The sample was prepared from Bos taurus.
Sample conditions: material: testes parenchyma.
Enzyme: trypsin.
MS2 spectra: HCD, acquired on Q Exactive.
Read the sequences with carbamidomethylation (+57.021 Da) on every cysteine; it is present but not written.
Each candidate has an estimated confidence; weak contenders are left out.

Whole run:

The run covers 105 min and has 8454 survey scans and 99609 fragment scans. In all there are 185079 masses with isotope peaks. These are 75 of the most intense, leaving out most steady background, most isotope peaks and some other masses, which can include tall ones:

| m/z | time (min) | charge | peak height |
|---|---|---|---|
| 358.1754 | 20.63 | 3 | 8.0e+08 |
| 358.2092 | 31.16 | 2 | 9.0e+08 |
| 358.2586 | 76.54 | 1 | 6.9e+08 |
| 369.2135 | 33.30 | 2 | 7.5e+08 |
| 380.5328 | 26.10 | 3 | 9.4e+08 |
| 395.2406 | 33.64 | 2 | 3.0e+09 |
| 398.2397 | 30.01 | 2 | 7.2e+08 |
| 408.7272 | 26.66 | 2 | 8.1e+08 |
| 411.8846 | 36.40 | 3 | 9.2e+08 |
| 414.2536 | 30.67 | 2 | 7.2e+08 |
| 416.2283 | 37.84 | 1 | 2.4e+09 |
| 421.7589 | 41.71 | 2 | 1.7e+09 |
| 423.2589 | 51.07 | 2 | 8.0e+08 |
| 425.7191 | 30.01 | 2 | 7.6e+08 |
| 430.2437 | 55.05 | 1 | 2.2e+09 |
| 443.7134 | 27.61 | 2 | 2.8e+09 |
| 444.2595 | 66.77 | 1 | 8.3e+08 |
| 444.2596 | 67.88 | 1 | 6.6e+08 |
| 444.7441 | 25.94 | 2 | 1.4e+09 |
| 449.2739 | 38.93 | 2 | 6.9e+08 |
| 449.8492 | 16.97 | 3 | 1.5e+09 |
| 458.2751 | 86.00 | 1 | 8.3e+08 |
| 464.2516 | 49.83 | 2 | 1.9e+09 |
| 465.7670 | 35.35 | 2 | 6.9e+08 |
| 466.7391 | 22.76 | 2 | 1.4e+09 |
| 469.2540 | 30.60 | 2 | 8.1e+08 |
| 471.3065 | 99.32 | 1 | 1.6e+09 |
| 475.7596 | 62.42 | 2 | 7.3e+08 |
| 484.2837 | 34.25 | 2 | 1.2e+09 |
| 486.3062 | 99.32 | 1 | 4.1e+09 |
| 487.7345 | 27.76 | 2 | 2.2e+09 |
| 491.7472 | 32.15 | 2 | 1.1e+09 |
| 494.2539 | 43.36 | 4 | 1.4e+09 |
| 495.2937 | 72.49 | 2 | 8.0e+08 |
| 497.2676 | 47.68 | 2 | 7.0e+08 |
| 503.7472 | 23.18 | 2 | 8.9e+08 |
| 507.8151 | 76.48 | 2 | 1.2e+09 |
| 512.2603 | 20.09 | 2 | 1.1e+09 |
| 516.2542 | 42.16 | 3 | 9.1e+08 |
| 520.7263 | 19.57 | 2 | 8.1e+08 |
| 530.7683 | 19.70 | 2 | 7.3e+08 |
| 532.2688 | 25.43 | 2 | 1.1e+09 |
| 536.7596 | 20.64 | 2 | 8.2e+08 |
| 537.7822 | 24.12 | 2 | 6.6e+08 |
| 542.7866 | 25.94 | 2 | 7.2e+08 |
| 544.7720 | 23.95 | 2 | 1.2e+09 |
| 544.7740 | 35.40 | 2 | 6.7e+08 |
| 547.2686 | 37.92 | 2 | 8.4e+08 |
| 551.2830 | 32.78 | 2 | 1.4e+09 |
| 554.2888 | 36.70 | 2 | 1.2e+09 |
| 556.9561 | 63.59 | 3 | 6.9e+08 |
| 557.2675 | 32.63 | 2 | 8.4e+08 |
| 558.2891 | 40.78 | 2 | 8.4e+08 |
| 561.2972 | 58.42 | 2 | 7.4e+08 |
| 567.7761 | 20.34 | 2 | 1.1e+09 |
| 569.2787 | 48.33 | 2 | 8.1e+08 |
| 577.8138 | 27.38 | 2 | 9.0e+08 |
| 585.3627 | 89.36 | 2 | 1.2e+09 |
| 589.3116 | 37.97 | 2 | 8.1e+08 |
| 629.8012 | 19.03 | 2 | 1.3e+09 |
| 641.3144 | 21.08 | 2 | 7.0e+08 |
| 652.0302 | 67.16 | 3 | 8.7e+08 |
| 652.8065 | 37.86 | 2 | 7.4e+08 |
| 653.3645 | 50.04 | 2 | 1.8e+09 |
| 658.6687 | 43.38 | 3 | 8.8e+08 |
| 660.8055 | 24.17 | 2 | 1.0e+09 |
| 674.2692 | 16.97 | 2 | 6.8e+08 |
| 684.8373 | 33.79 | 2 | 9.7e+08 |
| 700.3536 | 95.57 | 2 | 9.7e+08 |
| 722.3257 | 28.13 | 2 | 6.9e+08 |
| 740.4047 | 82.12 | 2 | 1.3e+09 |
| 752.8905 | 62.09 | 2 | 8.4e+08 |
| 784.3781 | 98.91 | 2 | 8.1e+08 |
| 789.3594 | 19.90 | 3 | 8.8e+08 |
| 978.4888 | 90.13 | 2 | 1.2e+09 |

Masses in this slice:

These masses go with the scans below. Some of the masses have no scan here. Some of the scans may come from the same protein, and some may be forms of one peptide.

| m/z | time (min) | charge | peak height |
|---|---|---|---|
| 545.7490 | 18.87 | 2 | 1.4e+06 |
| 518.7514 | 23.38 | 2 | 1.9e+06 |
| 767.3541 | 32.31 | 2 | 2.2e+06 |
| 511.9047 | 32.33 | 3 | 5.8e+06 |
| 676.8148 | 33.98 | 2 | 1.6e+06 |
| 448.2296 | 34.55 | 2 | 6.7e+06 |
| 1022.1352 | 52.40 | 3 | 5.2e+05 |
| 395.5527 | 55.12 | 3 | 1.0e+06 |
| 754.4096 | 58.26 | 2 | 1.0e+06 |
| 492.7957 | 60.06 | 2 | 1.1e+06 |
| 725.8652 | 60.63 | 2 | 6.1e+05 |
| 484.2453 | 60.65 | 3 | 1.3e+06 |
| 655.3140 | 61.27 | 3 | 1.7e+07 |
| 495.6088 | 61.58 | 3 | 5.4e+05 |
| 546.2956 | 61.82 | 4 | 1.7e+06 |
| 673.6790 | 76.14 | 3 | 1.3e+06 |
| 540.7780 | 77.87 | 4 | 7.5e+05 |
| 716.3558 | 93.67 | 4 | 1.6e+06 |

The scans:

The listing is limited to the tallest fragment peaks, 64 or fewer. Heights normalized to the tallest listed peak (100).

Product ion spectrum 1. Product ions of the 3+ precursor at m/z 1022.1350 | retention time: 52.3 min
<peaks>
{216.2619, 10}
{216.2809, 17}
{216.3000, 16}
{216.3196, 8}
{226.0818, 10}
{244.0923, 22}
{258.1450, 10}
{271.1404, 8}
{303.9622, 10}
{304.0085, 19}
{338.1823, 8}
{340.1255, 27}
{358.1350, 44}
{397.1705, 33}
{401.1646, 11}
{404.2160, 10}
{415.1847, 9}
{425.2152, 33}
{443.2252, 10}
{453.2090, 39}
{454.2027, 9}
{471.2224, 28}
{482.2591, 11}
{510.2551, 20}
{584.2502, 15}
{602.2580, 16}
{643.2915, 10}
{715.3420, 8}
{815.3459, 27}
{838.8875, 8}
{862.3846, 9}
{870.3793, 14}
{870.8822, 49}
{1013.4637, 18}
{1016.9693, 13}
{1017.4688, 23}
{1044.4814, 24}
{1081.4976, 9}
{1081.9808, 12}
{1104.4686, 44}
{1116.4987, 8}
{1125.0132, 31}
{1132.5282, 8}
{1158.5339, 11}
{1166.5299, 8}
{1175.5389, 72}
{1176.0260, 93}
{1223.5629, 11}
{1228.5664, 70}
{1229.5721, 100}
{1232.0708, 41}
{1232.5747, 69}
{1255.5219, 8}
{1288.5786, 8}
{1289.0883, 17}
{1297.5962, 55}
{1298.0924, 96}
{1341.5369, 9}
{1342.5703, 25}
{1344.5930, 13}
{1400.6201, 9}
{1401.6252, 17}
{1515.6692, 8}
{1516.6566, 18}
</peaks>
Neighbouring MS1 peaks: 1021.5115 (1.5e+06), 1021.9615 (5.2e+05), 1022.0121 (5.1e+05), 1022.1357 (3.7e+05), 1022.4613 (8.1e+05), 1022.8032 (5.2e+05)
Best candidate: ENNIMITSETNTEQNLKPEEETDQEK
Assignment confidence: 0.90
Fragment matches:
* 404.22 = y3+ +QEK
* 1104.47 = y9+
* 1232.57 = y10+ +K
* 1016.97 = y17++
* 1081.50 = y18++ +E
* 1125.01 = y19++ +S
* 1175.54 = y20++ +T
* 1232.07 = y21++ +I
* 1297.60 = y22++ +M
* 244.09 = b2+ +EN
* 358.14 = b3+ +N
* 471.22 = b4+ +I
* 602.26 = b5+ +M
* 715.34 = b6+ +I
* 1158.53 = b20++
* 258.15 = y2-H2O+
* 1166.53 = y20-H2O++
* 1223.56 = y21-NH3++
* 1288.58 = y22-H2O++
* 1289.09 = y22-NH3++
* 226.08 = b2-H2O+
* 340.13 = b3-H2O+
* 453.21 = b4-H2O+
* 584.25 = b5-H2O+
* 1116.50 = b10-NH3+
* 443.23 = a4+
* 1017.47 = y17++ isotope
* 1298.09 = y22++ isotope
Likely also present: ELGDLDGDPSPEEDEGIQK/2 at m/z 1021.96, with b4+ 415.18, b6+ 643.29, b8+ 815.35, y9+ 1044.48, y11+ 1228.57, y13+ 1400.62

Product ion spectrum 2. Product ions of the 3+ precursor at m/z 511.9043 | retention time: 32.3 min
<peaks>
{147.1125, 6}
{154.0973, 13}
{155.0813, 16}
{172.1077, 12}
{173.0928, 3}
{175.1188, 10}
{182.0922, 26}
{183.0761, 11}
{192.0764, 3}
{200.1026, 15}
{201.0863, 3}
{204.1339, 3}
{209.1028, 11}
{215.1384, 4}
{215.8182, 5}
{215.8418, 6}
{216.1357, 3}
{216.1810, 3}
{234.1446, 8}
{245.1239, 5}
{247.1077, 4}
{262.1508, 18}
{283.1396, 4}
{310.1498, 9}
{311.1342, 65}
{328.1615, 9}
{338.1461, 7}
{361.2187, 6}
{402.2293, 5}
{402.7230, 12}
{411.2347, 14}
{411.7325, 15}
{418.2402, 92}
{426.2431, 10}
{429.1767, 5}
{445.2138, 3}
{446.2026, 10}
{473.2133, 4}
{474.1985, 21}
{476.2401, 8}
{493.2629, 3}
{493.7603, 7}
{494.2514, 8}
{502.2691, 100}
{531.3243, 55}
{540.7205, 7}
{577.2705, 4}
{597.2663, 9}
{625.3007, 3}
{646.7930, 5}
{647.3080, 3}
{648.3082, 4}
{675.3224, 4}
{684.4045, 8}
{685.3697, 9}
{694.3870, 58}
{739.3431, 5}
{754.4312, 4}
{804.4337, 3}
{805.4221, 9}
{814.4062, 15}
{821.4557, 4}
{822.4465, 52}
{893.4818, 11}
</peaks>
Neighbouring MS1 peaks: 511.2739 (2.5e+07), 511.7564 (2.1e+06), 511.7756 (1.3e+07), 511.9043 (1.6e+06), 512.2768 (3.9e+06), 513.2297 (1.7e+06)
Best candidate: EVHTQAENAEFMK
Assignment confidence: 0.90
Fragment matches:
* 147.11 = y1+ +K
* 625.30 = y5+
* 739.34 = y6+ +N
* 577.27 = b5-H2O+
* 648.31 = b6-H2O+
* 446.20 = b8-H2O++
Likely also present: QAQYLGVSR/2 at m/z 511.28, with y1+ 175.12, b2+ 200.10, y2+ 262.15, b3+ 328.16, y3+ 361.22, y4+ 418.24, y5+ 531.32, y6+ 694.39, y7+ 822.45, y8+ 893.48

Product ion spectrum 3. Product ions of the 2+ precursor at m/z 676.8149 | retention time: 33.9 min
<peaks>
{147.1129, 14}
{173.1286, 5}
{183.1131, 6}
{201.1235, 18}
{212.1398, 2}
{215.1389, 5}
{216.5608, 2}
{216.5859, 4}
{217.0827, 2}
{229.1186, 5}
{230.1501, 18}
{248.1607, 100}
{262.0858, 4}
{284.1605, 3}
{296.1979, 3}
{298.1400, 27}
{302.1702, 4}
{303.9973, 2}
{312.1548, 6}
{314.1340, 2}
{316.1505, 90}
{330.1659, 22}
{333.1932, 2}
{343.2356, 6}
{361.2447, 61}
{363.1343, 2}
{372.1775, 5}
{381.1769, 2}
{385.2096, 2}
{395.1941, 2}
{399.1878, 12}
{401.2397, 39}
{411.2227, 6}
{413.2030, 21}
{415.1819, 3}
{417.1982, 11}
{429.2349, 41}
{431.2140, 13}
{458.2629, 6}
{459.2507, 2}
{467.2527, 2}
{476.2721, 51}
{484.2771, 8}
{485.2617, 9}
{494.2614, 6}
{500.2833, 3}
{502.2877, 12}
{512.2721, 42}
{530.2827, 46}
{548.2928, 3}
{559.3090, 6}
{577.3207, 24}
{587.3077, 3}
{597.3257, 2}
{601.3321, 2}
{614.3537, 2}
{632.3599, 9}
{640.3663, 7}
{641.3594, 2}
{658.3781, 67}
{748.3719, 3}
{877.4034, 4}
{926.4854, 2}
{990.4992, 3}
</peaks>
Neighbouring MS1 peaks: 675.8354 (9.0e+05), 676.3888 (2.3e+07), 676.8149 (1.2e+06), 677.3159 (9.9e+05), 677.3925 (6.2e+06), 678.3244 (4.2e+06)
Best candidate: M(+15.99)NTLEM(+15.99)TPEVR
Assignment confidence: 0.65
Alternative assignments: another sequence or form 0.35
Fragment matches:
* 500.28 = y4+
* 601.33 = y5+ +T
* 748.37 = y6+ +M(+15.99)
* 877.40 = y7+ +E
* 990.50 = y8+ +L
* 262.09 = b2+ +M(+15.99)N
* 363.13 = b3+ +T

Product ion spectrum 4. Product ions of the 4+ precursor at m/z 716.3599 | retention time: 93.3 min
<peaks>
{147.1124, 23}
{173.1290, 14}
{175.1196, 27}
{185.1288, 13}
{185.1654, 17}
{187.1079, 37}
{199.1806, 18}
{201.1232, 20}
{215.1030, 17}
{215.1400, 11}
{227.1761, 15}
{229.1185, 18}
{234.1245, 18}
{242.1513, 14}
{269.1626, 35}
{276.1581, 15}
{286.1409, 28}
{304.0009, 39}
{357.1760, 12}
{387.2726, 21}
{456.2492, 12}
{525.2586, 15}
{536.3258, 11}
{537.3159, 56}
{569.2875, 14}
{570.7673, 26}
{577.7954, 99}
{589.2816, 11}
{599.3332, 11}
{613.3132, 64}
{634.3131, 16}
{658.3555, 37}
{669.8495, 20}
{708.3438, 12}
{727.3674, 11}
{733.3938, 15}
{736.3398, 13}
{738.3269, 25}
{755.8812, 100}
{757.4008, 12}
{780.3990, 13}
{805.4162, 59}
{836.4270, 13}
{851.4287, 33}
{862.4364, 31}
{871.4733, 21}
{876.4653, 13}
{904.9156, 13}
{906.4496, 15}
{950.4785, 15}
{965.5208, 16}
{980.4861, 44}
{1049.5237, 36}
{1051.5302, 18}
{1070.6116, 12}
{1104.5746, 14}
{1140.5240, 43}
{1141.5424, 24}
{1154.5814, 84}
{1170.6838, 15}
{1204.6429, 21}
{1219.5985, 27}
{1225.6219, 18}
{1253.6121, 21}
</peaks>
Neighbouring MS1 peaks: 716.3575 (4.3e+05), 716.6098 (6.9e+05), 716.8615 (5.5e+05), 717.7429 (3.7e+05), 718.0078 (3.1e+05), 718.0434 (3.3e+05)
Best candidate: LALVHDMAECIVGDIAPADNVPREEK
Assignment confidence: 0.99
Fragment matches:
* 147.11 = y1+ +K
* 276.16 = y2+ +E
* 658.36 = y5+ +PRE
* 871.47 = y7+ +NV
* 1154.58 = y10+ +PAD
* 577.80 = y10++
* 1225.62 = y11+ +A
* 613.31 = y11++
* 669.85 = y12++ +I
* 727.37 = y13++ +D
* 755.88 = y14++ +G
* 805.42 = y15++ +V
* 185.13 = b2+ +LA
* 780.40 = b7+
* 851.43 = b8+ +A
* 980.49 = b9+ +E
* 1140.52 = b10+ +C
* 570.77 = b10++
* 1253.61 = b11+ +I
* 569.29 = y10-NH3++
* 201.12 = internal-DI-CO
* 229.12 = internal-DI
* 286.14 = internal-GDI
* 357.18 = internal-GDIA

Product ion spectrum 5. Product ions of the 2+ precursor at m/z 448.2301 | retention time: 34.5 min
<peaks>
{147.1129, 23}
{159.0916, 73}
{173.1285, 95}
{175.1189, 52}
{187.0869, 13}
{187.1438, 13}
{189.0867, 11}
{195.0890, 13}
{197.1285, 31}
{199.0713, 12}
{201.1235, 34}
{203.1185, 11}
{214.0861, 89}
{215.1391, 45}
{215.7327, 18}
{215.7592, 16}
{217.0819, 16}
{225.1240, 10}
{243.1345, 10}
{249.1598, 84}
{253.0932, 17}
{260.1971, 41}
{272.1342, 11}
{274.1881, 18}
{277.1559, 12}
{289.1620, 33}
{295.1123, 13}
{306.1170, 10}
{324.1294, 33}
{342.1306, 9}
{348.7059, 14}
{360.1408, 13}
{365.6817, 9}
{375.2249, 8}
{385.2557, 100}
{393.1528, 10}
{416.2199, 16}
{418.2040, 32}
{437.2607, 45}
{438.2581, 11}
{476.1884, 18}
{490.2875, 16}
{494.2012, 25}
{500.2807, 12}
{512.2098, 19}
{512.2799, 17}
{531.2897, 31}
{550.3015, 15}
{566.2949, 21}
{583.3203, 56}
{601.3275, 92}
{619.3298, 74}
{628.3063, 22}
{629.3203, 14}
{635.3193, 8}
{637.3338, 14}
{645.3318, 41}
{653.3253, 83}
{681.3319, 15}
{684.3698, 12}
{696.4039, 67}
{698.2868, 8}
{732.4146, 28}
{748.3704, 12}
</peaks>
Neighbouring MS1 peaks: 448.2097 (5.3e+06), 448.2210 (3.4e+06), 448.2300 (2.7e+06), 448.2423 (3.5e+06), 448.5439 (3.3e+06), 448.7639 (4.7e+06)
Best candidate: ELSEYVR
Assignment confidence: 0.50
Alternative assignments: another sequence or form 0.50
Fragment matches:
* 175.12 = y1+ +R
* 274.19 = y2+ +V
* 566.29 = y4+ +EY
* 653.33 = y5+ +S
* 243.13 = b2+ +EL
* 635.32 = y5-H2O+
* 225.12 = b2-H2O+
* 215.14 = a2+
Likely also present: HGESTWNLENR/3 at m/z 448.21, with b2+ 195.09, y2+ 289.16, b3+ 324.13, y3+ 418.20, b5+ 512.21, y4+ 531.29, y5+ 645.33, b6+ 698.29

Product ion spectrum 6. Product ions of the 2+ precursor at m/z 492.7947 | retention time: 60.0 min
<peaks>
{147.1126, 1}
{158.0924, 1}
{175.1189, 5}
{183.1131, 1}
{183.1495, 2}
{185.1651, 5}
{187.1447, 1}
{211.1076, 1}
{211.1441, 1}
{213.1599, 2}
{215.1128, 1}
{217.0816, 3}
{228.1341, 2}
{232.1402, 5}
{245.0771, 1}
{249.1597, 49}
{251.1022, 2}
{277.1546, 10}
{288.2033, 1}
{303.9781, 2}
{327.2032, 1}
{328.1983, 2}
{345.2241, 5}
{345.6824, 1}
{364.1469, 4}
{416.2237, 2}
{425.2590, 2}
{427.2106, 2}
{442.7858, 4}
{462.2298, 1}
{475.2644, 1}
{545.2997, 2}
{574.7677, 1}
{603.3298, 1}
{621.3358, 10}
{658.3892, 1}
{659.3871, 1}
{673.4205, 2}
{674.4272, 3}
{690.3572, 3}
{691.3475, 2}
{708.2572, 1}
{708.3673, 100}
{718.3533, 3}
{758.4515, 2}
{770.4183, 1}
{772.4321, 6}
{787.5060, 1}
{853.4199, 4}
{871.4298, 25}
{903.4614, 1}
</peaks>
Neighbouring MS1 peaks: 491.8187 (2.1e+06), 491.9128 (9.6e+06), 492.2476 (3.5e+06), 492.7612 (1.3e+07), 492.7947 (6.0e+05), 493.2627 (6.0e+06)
Best candidate: VINLLQER
Assignment confidence: 0.90
Fragment matches:
* 175.12 = y1+ +R
* 545.30 = y4+ +LQE
* 658.39 = y5+ +L
* 772.43 = y6+ +N
* 213.16 = b2+ +VI
* 327.20 = b3+ +N
* 158.09 = y1-NH3+
* 185.17 = a2+

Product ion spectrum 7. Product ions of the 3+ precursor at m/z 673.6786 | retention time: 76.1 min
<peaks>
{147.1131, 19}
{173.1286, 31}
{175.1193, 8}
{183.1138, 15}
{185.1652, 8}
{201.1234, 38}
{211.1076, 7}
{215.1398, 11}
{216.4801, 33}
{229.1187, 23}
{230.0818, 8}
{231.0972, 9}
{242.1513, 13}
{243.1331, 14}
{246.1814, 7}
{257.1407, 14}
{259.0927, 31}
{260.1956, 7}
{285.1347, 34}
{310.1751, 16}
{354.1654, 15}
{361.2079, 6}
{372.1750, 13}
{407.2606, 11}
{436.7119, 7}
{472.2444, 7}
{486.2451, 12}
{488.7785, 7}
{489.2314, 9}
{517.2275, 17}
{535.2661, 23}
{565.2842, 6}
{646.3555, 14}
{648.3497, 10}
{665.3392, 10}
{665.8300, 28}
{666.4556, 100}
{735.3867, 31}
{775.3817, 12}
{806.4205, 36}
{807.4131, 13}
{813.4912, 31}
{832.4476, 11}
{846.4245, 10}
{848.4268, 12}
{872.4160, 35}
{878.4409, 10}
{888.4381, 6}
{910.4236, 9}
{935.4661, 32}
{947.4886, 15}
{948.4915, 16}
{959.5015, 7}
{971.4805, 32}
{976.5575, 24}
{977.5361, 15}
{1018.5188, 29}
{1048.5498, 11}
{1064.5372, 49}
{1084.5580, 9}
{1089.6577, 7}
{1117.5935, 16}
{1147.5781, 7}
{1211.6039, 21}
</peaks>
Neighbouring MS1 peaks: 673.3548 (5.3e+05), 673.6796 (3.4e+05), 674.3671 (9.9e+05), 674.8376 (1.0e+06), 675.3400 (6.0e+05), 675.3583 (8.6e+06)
Best candidate: VQREETEVLEASLCSLR
Assignment confidence: 0.99
Fragment matches:
* 175.12 = y1+ +R
* 535.27 = y4+ +CSL
* 648.35 = y5+ +L
* 735.39 = y6+ +S
* 806.42 = y7+ +A
* 935.47 = y8+ +E
* 1048.55 = y9+ +L
* 257.14 = b4++
* 872.42 = b7+ +ETE
* 436.71 = b7++
* 971.48 = b8+ +V
* 486.25 = b8++
* 1084.56 = b9+ +L
* 211.11 = b2-NH3+
Likely also present: EVVADSVWVDVK/2 at m/z 673.35, with y1+ 147.11, b2+ 229.12, y2+ 246.18, y3+ 361.21, y5+ 646.36, y8+ 947.49, y9+ 1018.52, y10+ 1117.59

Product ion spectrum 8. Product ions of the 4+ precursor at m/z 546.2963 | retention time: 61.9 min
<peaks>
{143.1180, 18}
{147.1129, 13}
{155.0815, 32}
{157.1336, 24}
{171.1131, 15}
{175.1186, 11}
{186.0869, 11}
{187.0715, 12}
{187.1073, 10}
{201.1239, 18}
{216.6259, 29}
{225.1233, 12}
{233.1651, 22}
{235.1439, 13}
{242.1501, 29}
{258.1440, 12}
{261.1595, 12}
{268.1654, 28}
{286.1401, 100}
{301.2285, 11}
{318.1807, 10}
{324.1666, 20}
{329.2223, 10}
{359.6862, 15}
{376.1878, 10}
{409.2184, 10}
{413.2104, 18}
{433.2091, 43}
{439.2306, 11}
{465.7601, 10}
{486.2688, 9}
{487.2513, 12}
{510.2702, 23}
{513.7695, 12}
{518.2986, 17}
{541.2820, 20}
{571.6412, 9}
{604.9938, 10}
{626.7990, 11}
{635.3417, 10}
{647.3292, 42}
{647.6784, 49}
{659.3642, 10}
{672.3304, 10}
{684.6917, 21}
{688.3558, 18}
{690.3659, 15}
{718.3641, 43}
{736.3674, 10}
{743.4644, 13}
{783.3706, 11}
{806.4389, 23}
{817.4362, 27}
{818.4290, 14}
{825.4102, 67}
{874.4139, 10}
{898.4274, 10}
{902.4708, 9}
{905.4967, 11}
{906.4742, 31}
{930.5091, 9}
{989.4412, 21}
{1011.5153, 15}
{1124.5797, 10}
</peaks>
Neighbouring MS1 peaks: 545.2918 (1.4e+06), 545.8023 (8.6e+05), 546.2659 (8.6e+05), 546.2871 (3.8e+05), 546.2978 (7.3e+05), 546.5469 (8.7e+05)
Best candidate: LQEVGRTEPELLVAHAYTR
Assignment confidence: 0.99
Fragment matches:
* 175.12 = y1+ +R
* 439.23 = y3+ +YT
* 510.27 = y4+ +A
* 647.33 = y5+ +H
* 324.17 = y5++
* 718.36 = y6+ +A
* 359.69 = y6++
* 817.44 = y7+ +V
* 409.22 = y7++
* 930.51 = y8+ +L
* 465.76 = y8++
* 635.34 = y11++ +PEL
* 571.64 = y15+++
* 647.68 = y17+++ +EV
* 690.37 = y18+++ +Q
* 242.15 = b2+ +LQ
* 225.12 = b2-NH3+
* 286.14 = internal-EVG

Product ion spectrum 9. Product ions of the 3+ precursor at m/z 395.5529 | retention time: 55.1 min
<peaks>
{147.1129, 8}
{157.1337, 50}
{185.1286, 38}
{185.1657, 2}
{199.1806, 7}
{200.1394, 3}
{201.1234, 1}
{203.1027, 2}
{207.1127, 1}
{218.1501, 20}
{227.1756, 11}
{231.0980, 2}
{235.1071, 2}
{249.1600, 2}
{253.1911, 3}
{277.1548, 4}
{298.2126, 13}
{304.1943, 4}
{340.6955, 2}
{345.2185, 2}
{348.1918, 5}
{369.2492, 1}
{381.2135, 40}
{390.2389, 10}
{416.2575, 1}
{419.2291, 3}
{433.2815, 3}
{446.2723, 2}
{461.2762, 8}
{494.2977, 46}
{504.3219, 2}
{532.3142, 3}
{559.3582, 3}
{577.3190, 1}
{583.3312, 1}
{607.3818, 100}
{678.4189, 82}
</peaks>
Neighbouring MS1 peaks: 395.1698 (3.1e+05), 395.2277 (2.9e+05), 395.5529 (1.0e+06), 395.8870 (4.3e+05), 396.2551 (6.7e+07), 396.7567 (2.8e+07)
Best candidate: EYVIPSLAHR
Assignment confidence: 0.60
Alternative assignments: another sequence or form 0.40
Fragment matches:
* 583.33 = y5+
* 340.70 = y6++ +P

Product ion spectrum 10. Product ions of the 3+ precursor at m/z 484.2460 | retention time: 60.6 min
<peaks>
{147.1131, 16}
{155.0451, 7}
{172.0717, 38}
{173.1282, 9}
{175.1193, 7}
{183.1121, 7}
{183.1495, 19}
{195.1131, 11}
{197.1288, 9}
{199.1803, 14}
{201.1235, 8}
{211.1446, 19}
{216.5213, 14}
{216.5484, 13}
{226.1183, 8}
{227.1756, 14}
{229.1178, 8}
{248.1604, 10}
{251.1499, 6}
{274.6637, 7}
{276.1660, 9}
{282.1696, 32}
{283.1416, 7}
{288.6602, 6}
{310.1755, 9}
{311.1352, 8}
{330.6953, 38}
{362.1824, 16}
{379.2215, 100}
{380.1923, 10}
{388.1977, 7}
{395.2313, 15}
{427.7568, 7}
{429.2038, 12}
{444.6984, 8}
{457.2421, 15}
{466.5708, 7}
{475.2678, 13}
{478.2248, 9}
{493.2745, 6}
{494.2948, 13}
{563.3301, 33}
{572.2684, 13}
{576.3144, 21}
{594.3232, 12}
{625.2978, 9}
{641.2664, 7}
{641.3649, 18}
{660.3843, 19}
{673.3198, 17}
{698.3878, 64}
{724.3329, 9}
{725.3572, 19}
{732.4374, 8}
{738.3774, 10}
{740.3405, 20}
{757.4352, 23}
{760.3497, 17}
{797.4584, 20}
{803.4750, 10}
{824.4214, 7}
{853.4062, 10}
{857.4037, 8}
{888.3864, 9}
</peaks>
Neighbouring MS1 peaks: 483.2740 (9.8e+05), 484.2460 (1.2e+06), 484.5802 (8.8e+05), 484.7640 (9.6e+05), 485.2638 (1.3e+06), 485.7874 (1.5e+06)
Best candidate: EIHLTPSTDFYK
Assignment confidence: 0.99
Fragment matches:
* 147.11 = y1+ +K
* 310.18 = y2+ +Y
* 457.24 = y3+ +F
* 572.27 = y4+ +D
* 673.32 = y5+ +T
* 760.35 = y6+ +S
* 857.40 = y7+ +P
* 429.20 = y7++
* 380.19 = b3+ +EIH
* 493.27 = b4+ +L
* 594.32 = b5+ +T
* 362.18 = b3-H2O+
* 475.27 = b4-H2O+
* 576.31 = b5-H2O+
* 288.66 = b5-H2O++
Likely also present: GNVGFVFTK/2 at m/z 484.76, with b2+ 172.07, y2+ 248.16, y3+ 395.23, y4+ 494.29, y5+ 641.36, y6+ 698.39, y7+ 797.46

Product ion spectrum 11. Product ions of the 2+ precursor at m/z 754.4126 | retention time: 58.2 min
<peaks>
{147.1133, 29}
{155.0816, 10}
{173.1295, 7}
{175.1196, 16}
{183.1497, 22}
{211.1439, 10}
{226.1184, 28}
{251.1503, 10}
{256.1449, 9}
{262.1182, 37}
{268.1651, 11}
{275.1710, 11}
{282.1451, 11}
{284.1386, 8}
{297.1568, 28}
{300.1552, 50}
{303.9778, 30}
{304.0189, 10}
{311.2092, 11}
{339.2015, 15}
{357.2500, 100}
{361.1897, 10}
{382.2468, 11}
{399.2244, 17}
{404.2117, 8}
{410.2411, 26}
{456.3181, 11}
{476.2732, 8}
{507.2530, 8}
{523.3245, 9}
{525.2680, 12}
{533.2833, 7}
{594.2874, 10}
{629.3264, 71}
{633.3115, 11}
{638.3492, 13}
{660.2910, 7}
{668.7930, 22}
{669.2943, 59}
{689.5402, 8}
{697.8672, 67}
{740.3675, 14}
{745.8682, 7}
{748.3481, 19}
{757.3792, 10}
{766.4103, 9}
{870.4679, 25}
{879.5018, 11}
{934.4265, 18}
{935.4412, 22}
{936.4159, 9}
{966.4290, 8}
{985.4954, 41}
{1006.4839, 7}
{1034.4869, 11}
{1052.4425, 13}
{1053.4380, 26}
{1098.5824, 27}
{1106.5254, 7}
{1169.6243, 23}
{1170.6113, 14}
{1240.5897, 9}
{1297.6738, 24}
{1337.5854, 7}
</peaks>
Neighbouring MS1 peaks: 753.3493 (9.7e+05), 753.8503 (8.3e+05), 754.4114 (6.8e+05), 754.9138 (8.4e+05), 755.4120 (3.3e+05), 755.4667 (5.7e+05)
Best candidate: LPGAALDIQPQEGAK
Assignment confidence: 0.99
Fragment matches:
* 147.11 = y1+ +K
* 275.17 = y3+ +GA
* 404.21 = y4+ +E
* 629.33 = y6+ +PQ
* 757.38 = y7+ +Q
* 870.47 = y8+ +I
* 985.50 = y9+ +D
* 1098.58 = y10+ +L
* 1169.62 = y11+ +A
* 1297.67 = y13+ +GA
* 697.87 = y14++ +P
* 211.14 = b2+ +LP
* 268.17 = b3+ +G
* 339.20 = b4+ +A
* 410.24 = b5+ +A
* 523.32 = b6+ +L
* 638.35 = b7+ +D
* 879.50 = b9+ +IQ
* 740.37 = y7-NH3+
* 183.15 = a2+
* 311.21 = a4+
* 382.25 = a5+
* 226.12 = internal-PGA
* 297.16 = internal-PGAA
* 300.16 = internal-ALD
* 525.27 = internal-PGAALD

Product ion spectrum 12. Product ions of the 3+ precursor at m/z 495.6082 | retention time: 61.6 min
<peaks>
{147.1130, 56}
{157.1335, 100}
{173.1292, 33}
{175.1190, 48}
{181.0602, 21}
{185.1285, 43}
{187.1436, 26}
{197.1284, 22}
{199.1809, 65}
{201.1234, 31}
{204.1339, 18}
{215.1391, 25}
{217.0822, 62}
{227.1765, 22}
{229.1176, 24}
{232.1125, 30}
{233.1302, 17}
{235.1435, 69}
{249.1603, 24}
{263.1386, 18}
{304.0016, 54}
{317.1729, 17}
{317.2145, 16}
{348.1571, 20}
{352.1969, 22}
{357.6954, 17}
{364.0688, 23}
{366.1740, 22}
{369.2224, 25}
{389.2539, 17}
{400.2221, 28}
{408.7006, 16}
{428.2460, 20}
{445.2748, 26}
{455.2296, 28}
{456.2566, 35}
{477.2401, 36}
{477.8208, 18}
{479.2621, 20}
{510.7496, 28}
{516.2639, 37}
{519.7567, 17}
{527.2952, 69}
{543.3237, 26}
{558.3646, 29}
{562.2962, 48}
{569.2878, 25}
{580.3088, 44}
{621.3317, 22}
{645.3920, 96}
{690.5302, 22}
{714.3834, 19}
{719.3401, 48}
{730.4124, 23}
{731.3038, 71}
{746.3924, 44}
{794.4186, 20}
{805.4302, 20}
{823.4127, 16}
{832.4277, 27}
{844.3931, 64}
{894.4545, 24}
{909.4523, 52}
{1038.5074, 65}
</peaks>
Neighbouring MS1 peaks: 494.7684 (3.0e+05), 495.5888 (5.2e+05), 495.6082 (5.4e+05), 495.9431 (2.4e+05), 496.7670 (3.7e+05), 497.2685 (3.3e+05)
Best candidate: EVHLTPYSLQAVK
Assignment confidence: 0.99
Fragment matches:
* 147.11 = y1+ +K
* 317.21 = y3+ +AV
* 445.27 = y4+ +Q
* 558.36 = y5+ +L
* 645.39 = y6+ +S
* 229.12 = b2+ +EV
* 366.17 = b3+ +H
* 479.26 = b4+ +L
* 580.31 = b5+ +T
* 428.25 = y4-NH3+
* 562.30 = b5-H2O+
* 909.45 = b8-H2O+
* 455.23 = b8-H2O++
* 201.12 = a2+
* 348.16 = internal-PYS
* 352.20 = internal-HLT

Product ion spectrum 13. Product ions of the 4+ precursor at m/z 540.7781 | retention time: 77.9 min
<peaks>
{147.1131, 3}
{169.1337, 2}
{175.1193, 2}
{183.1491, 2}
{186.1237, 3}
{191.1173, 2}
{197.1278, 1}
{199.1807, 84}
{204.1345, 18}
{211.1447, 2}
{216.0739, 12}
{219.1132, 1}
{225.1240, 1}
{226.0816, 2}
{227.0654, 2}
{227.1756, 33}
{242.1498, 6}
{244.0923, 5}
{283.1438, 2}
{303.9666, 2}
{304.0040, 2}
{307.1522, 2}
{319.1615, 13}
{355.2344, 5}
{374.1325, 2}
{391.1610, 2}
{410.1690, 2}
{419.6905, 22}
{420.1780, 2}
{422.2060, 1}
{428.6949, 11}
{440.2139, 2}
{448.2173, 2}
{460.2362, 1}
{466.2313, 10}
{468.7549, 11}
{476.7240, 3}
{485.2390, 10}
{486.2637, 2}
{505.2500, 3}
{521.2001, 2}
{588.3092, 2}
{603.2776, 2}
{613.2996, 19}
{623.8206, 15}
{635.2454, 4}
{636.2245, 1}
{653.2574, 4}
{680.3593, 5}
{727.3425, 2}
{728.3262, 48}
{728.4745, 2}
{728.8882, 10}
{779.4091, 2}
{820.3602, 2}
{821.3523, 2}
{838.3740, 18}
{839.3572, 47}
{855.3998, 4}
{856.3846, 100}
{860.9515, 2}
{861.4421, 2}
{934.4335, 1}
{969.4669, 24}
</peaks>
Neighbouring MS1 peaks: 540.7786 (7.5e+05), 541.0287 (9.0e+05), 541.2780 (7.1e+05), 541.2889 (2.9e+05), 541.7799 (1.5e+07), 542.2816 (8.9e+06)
Best candidate: ENPVYTPLYFPEELHRR
Assignment confidence: 0.90
Fragment matches:
* 175.12 = y1+ +R
* 468.75 = y7++
* 623.82 = y9++ +YF
* 680.36 = y10++ +L
* 728.89 = y11++ +P
* 486.26 = y11+++
* 779.41 = y12++ +T
* 860.95 = y13++ +Y
* 244.09 = b2+ +EN
* 440.21 = b4+ +PV
* 603.28 = b5+ +Y
* 460.24 = y7-NH3++
* 226.08 = b2-H2O+
* 227.07 = b2-NH3+
* 422.21 = b4-H2O+

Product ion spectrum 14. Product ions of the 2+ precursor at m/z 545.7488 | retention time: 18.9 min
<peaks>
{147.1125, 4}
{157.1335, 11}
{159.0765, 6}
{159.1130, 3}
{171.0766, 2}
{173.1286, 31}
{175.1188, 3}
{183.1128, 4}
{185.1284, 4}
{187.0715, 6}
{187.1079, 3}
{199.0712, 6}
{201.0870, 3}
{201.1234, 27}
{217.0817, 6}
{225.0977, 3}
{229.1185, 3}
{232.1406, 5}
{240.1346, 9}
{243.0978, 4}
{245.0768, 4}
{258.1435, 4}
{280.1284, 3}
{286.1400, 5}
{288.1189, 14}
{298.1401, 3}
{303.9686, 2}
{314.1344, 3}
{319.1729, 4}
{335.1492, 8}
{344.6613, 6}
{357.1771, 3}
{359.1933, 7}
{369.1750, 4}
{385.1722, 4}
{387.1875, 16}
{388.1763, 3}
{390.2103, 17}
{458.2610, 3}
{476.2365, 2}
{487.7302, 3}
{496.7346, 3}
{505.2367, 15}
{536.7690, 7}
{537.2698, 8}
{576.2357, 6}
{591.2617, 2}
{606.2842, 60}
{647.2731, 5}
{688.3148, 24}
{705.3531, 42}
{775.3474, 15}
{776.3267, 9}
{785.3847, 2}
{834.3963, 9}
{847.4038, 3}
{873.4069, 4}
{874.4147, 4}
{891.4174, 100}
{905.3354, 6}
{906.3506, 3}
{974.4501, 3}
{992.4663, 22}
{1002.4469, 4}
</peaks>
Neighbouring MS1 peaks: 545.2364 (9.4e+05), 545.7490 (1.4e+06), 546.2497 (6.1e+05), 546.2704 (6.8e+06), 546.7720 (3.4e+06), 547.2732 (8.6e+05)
Best candidate: ESVSPDEAEK
Assignment confidence: 0.90
Fragment matches:
* 147.11 = y1+ +K
* 476.24 = y4+ +EAE
* 591.26 = y5+ +D
* 688.31 = y6+ +P
* 344.66 = y6++
* 775.35 = y7+ +S
* 388.18 = y7++
* 874.41 = y8+ +V
* 217.08 = b2+ +ES
* 258.14 = y2-H2O+
* 199.07 = b2-H2O+
* 298.14 = b3-H2O+
* 385.17 = b4-H2O+
Likely also present: VTGEVTDASGR/2 at m/z 546.27, with y1+ 175.12, b2+ 201.12, y2+ 232.14, y3+ 319.17, b4+ 387.19, y4+ 390.21, y5+ 505.24, y6+ 606.28, y7+ 705.35, y8+ 834.40, y9+ 891.42, y10+ 992.47

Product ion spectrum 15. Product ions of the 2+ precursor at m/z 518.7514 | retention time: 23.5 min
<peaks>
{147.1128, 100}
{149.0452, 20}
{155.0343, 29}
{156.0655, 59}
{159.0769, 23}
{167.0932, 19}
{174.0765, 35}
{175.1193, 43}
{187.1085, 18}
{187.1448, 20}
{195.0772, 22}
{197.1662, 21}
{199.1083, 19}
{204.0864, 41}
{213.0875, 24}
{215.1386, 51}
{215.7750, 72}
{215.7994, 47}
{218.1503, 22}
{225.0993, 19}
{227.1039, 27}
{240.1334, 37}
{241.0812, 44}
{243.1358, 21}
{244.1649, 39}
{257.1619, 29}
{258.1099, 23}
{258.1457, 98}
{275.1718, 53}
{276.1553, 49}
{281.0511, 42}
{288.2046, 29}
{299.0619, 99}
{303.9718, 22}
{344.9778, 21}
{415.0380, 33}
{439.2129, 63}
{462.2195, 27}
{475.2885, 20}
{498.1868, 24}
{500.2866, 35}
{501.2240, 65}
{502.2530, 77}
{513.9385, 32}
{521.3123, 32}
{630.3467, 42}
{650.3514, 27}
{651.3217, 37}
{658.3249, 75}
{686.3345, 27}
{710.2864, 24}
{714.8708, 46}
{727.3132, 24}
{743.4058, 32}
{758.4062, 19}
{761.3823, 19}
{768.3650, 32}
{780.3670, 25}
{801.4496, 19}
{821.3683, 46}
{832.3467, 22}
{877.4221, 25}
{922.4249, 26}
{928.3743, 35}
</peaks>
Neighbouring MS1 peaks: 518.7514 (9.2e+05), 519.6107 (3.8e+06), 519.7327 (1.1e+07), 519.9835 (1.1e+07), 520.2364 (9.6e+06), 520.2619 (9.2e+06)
Best candidate: EEQEFVQK
Assignment confidence: 0.98
Fragment matches:
* 147.11 = y1+ +K
* 275.17 = y2+ +Q
* 521.31 = y4+ +FV
* 650.35 = y5+ +E
* 257.16 = y2-H2O+
* 258.15 = y2-NH3+
* 761.38 = y6-NH3+
* 241.08 = b2-H2O+
* 498.19 = b4-H2O+
Likely also present: KIGEEEIQKPEEK/3 at m/z 519.61, with y2+ 276.16, y4+ 502.25, y5+ 630.35, b6+ 686.33, y6+ 758.41

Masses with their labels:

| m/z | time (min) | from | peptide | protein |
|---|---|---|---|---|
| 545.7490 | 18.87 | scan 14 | ESVSPDEAEK | RFC1 |
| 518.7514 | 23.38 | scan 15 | EEQEFVQK | SLK |
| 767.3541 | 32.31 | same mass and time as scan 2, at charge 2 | EVHTQAENAEFMK | HMOX1 |
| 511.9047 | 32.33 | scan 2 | EVHTQAENAEFMK | HMOX1 |
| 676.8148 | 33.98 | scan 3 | M(+15.99)NTLEM(+15.99)TPEVR (uncertain) | HMOX1, if the peptide is right |
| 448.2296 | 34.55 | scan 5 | ELSEYVR (only a guess) | BZW1, if the peptide is right |
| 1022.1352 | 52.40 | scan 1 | ENNIMITSETNTEQNLKPEEETDQEK | SLK |
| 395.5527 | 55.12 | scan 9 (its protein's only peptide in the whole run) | EYVIPSLAHR (uncertain) | FAM8A1, if the peptide is right (rests on one peptide) |
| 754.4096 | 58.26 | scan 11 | LPGAALDIQPQEGAK | RABEP2 |
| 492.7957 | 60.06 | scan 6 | VINLLQER | SEC24A |
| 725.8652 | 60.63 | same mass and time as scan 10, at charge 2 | EIHLTPSTDFYK | SEC24A |
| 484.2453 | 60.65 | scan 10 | EIHLTPSTDFYK | SEC24A |
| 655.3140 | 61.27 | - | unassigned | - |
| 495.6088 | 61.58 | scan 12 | EVHLTPYSLQAVK | RFC1 |
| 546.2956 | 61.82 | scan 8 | LQEVGRTEPELLVAHAYTR | HMOX1 |
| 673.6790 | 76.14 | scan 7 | VQREETEVLEASLCSLR | RABEP2 |
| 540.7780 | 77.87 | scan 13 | ENPVYTPLYFPEELHRR | HMOX1 |
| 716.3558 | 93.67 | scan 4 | LALVHDMAECIVGDIAPADNVPREEK | HDDC2 |

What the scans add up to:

- Scans 1 and 15: 2 peptides of non-specific serine/threonine protein kinase (SLK, A0AAA9TNL3). These scans cover residues 453-478 and 933-940 of its 1209 residues.
- Scans 2, 8 and 13: 3 peptides of Heme oxygenase 1 (HMOX1, Q5E9F2). These scans cover residues 24-36, 71-87 and 119-137 of its 289 residues. Scan 3 may belong here too.
- Scans 6 and 10: 2 peptides of Protein transport protein Sec24A (SEC24A, A6QNT8). These scans cover residues 356-363 and 669-680 of its 1099 residues.
- Scans 7 and 11: 2 peptides of Rab GTPase-binding effector protein 2 (RABEP2, A4FUG8). These scans cover residues 17-31 and 467-483 of its 585 residues.
- Scans 12 and 14: 2 peptides of Replication factor C subunit 1 (RFC1, A0A3Q1N5S1). These scans cover residues 360-369 and 1065-1077 of its 1125 residues.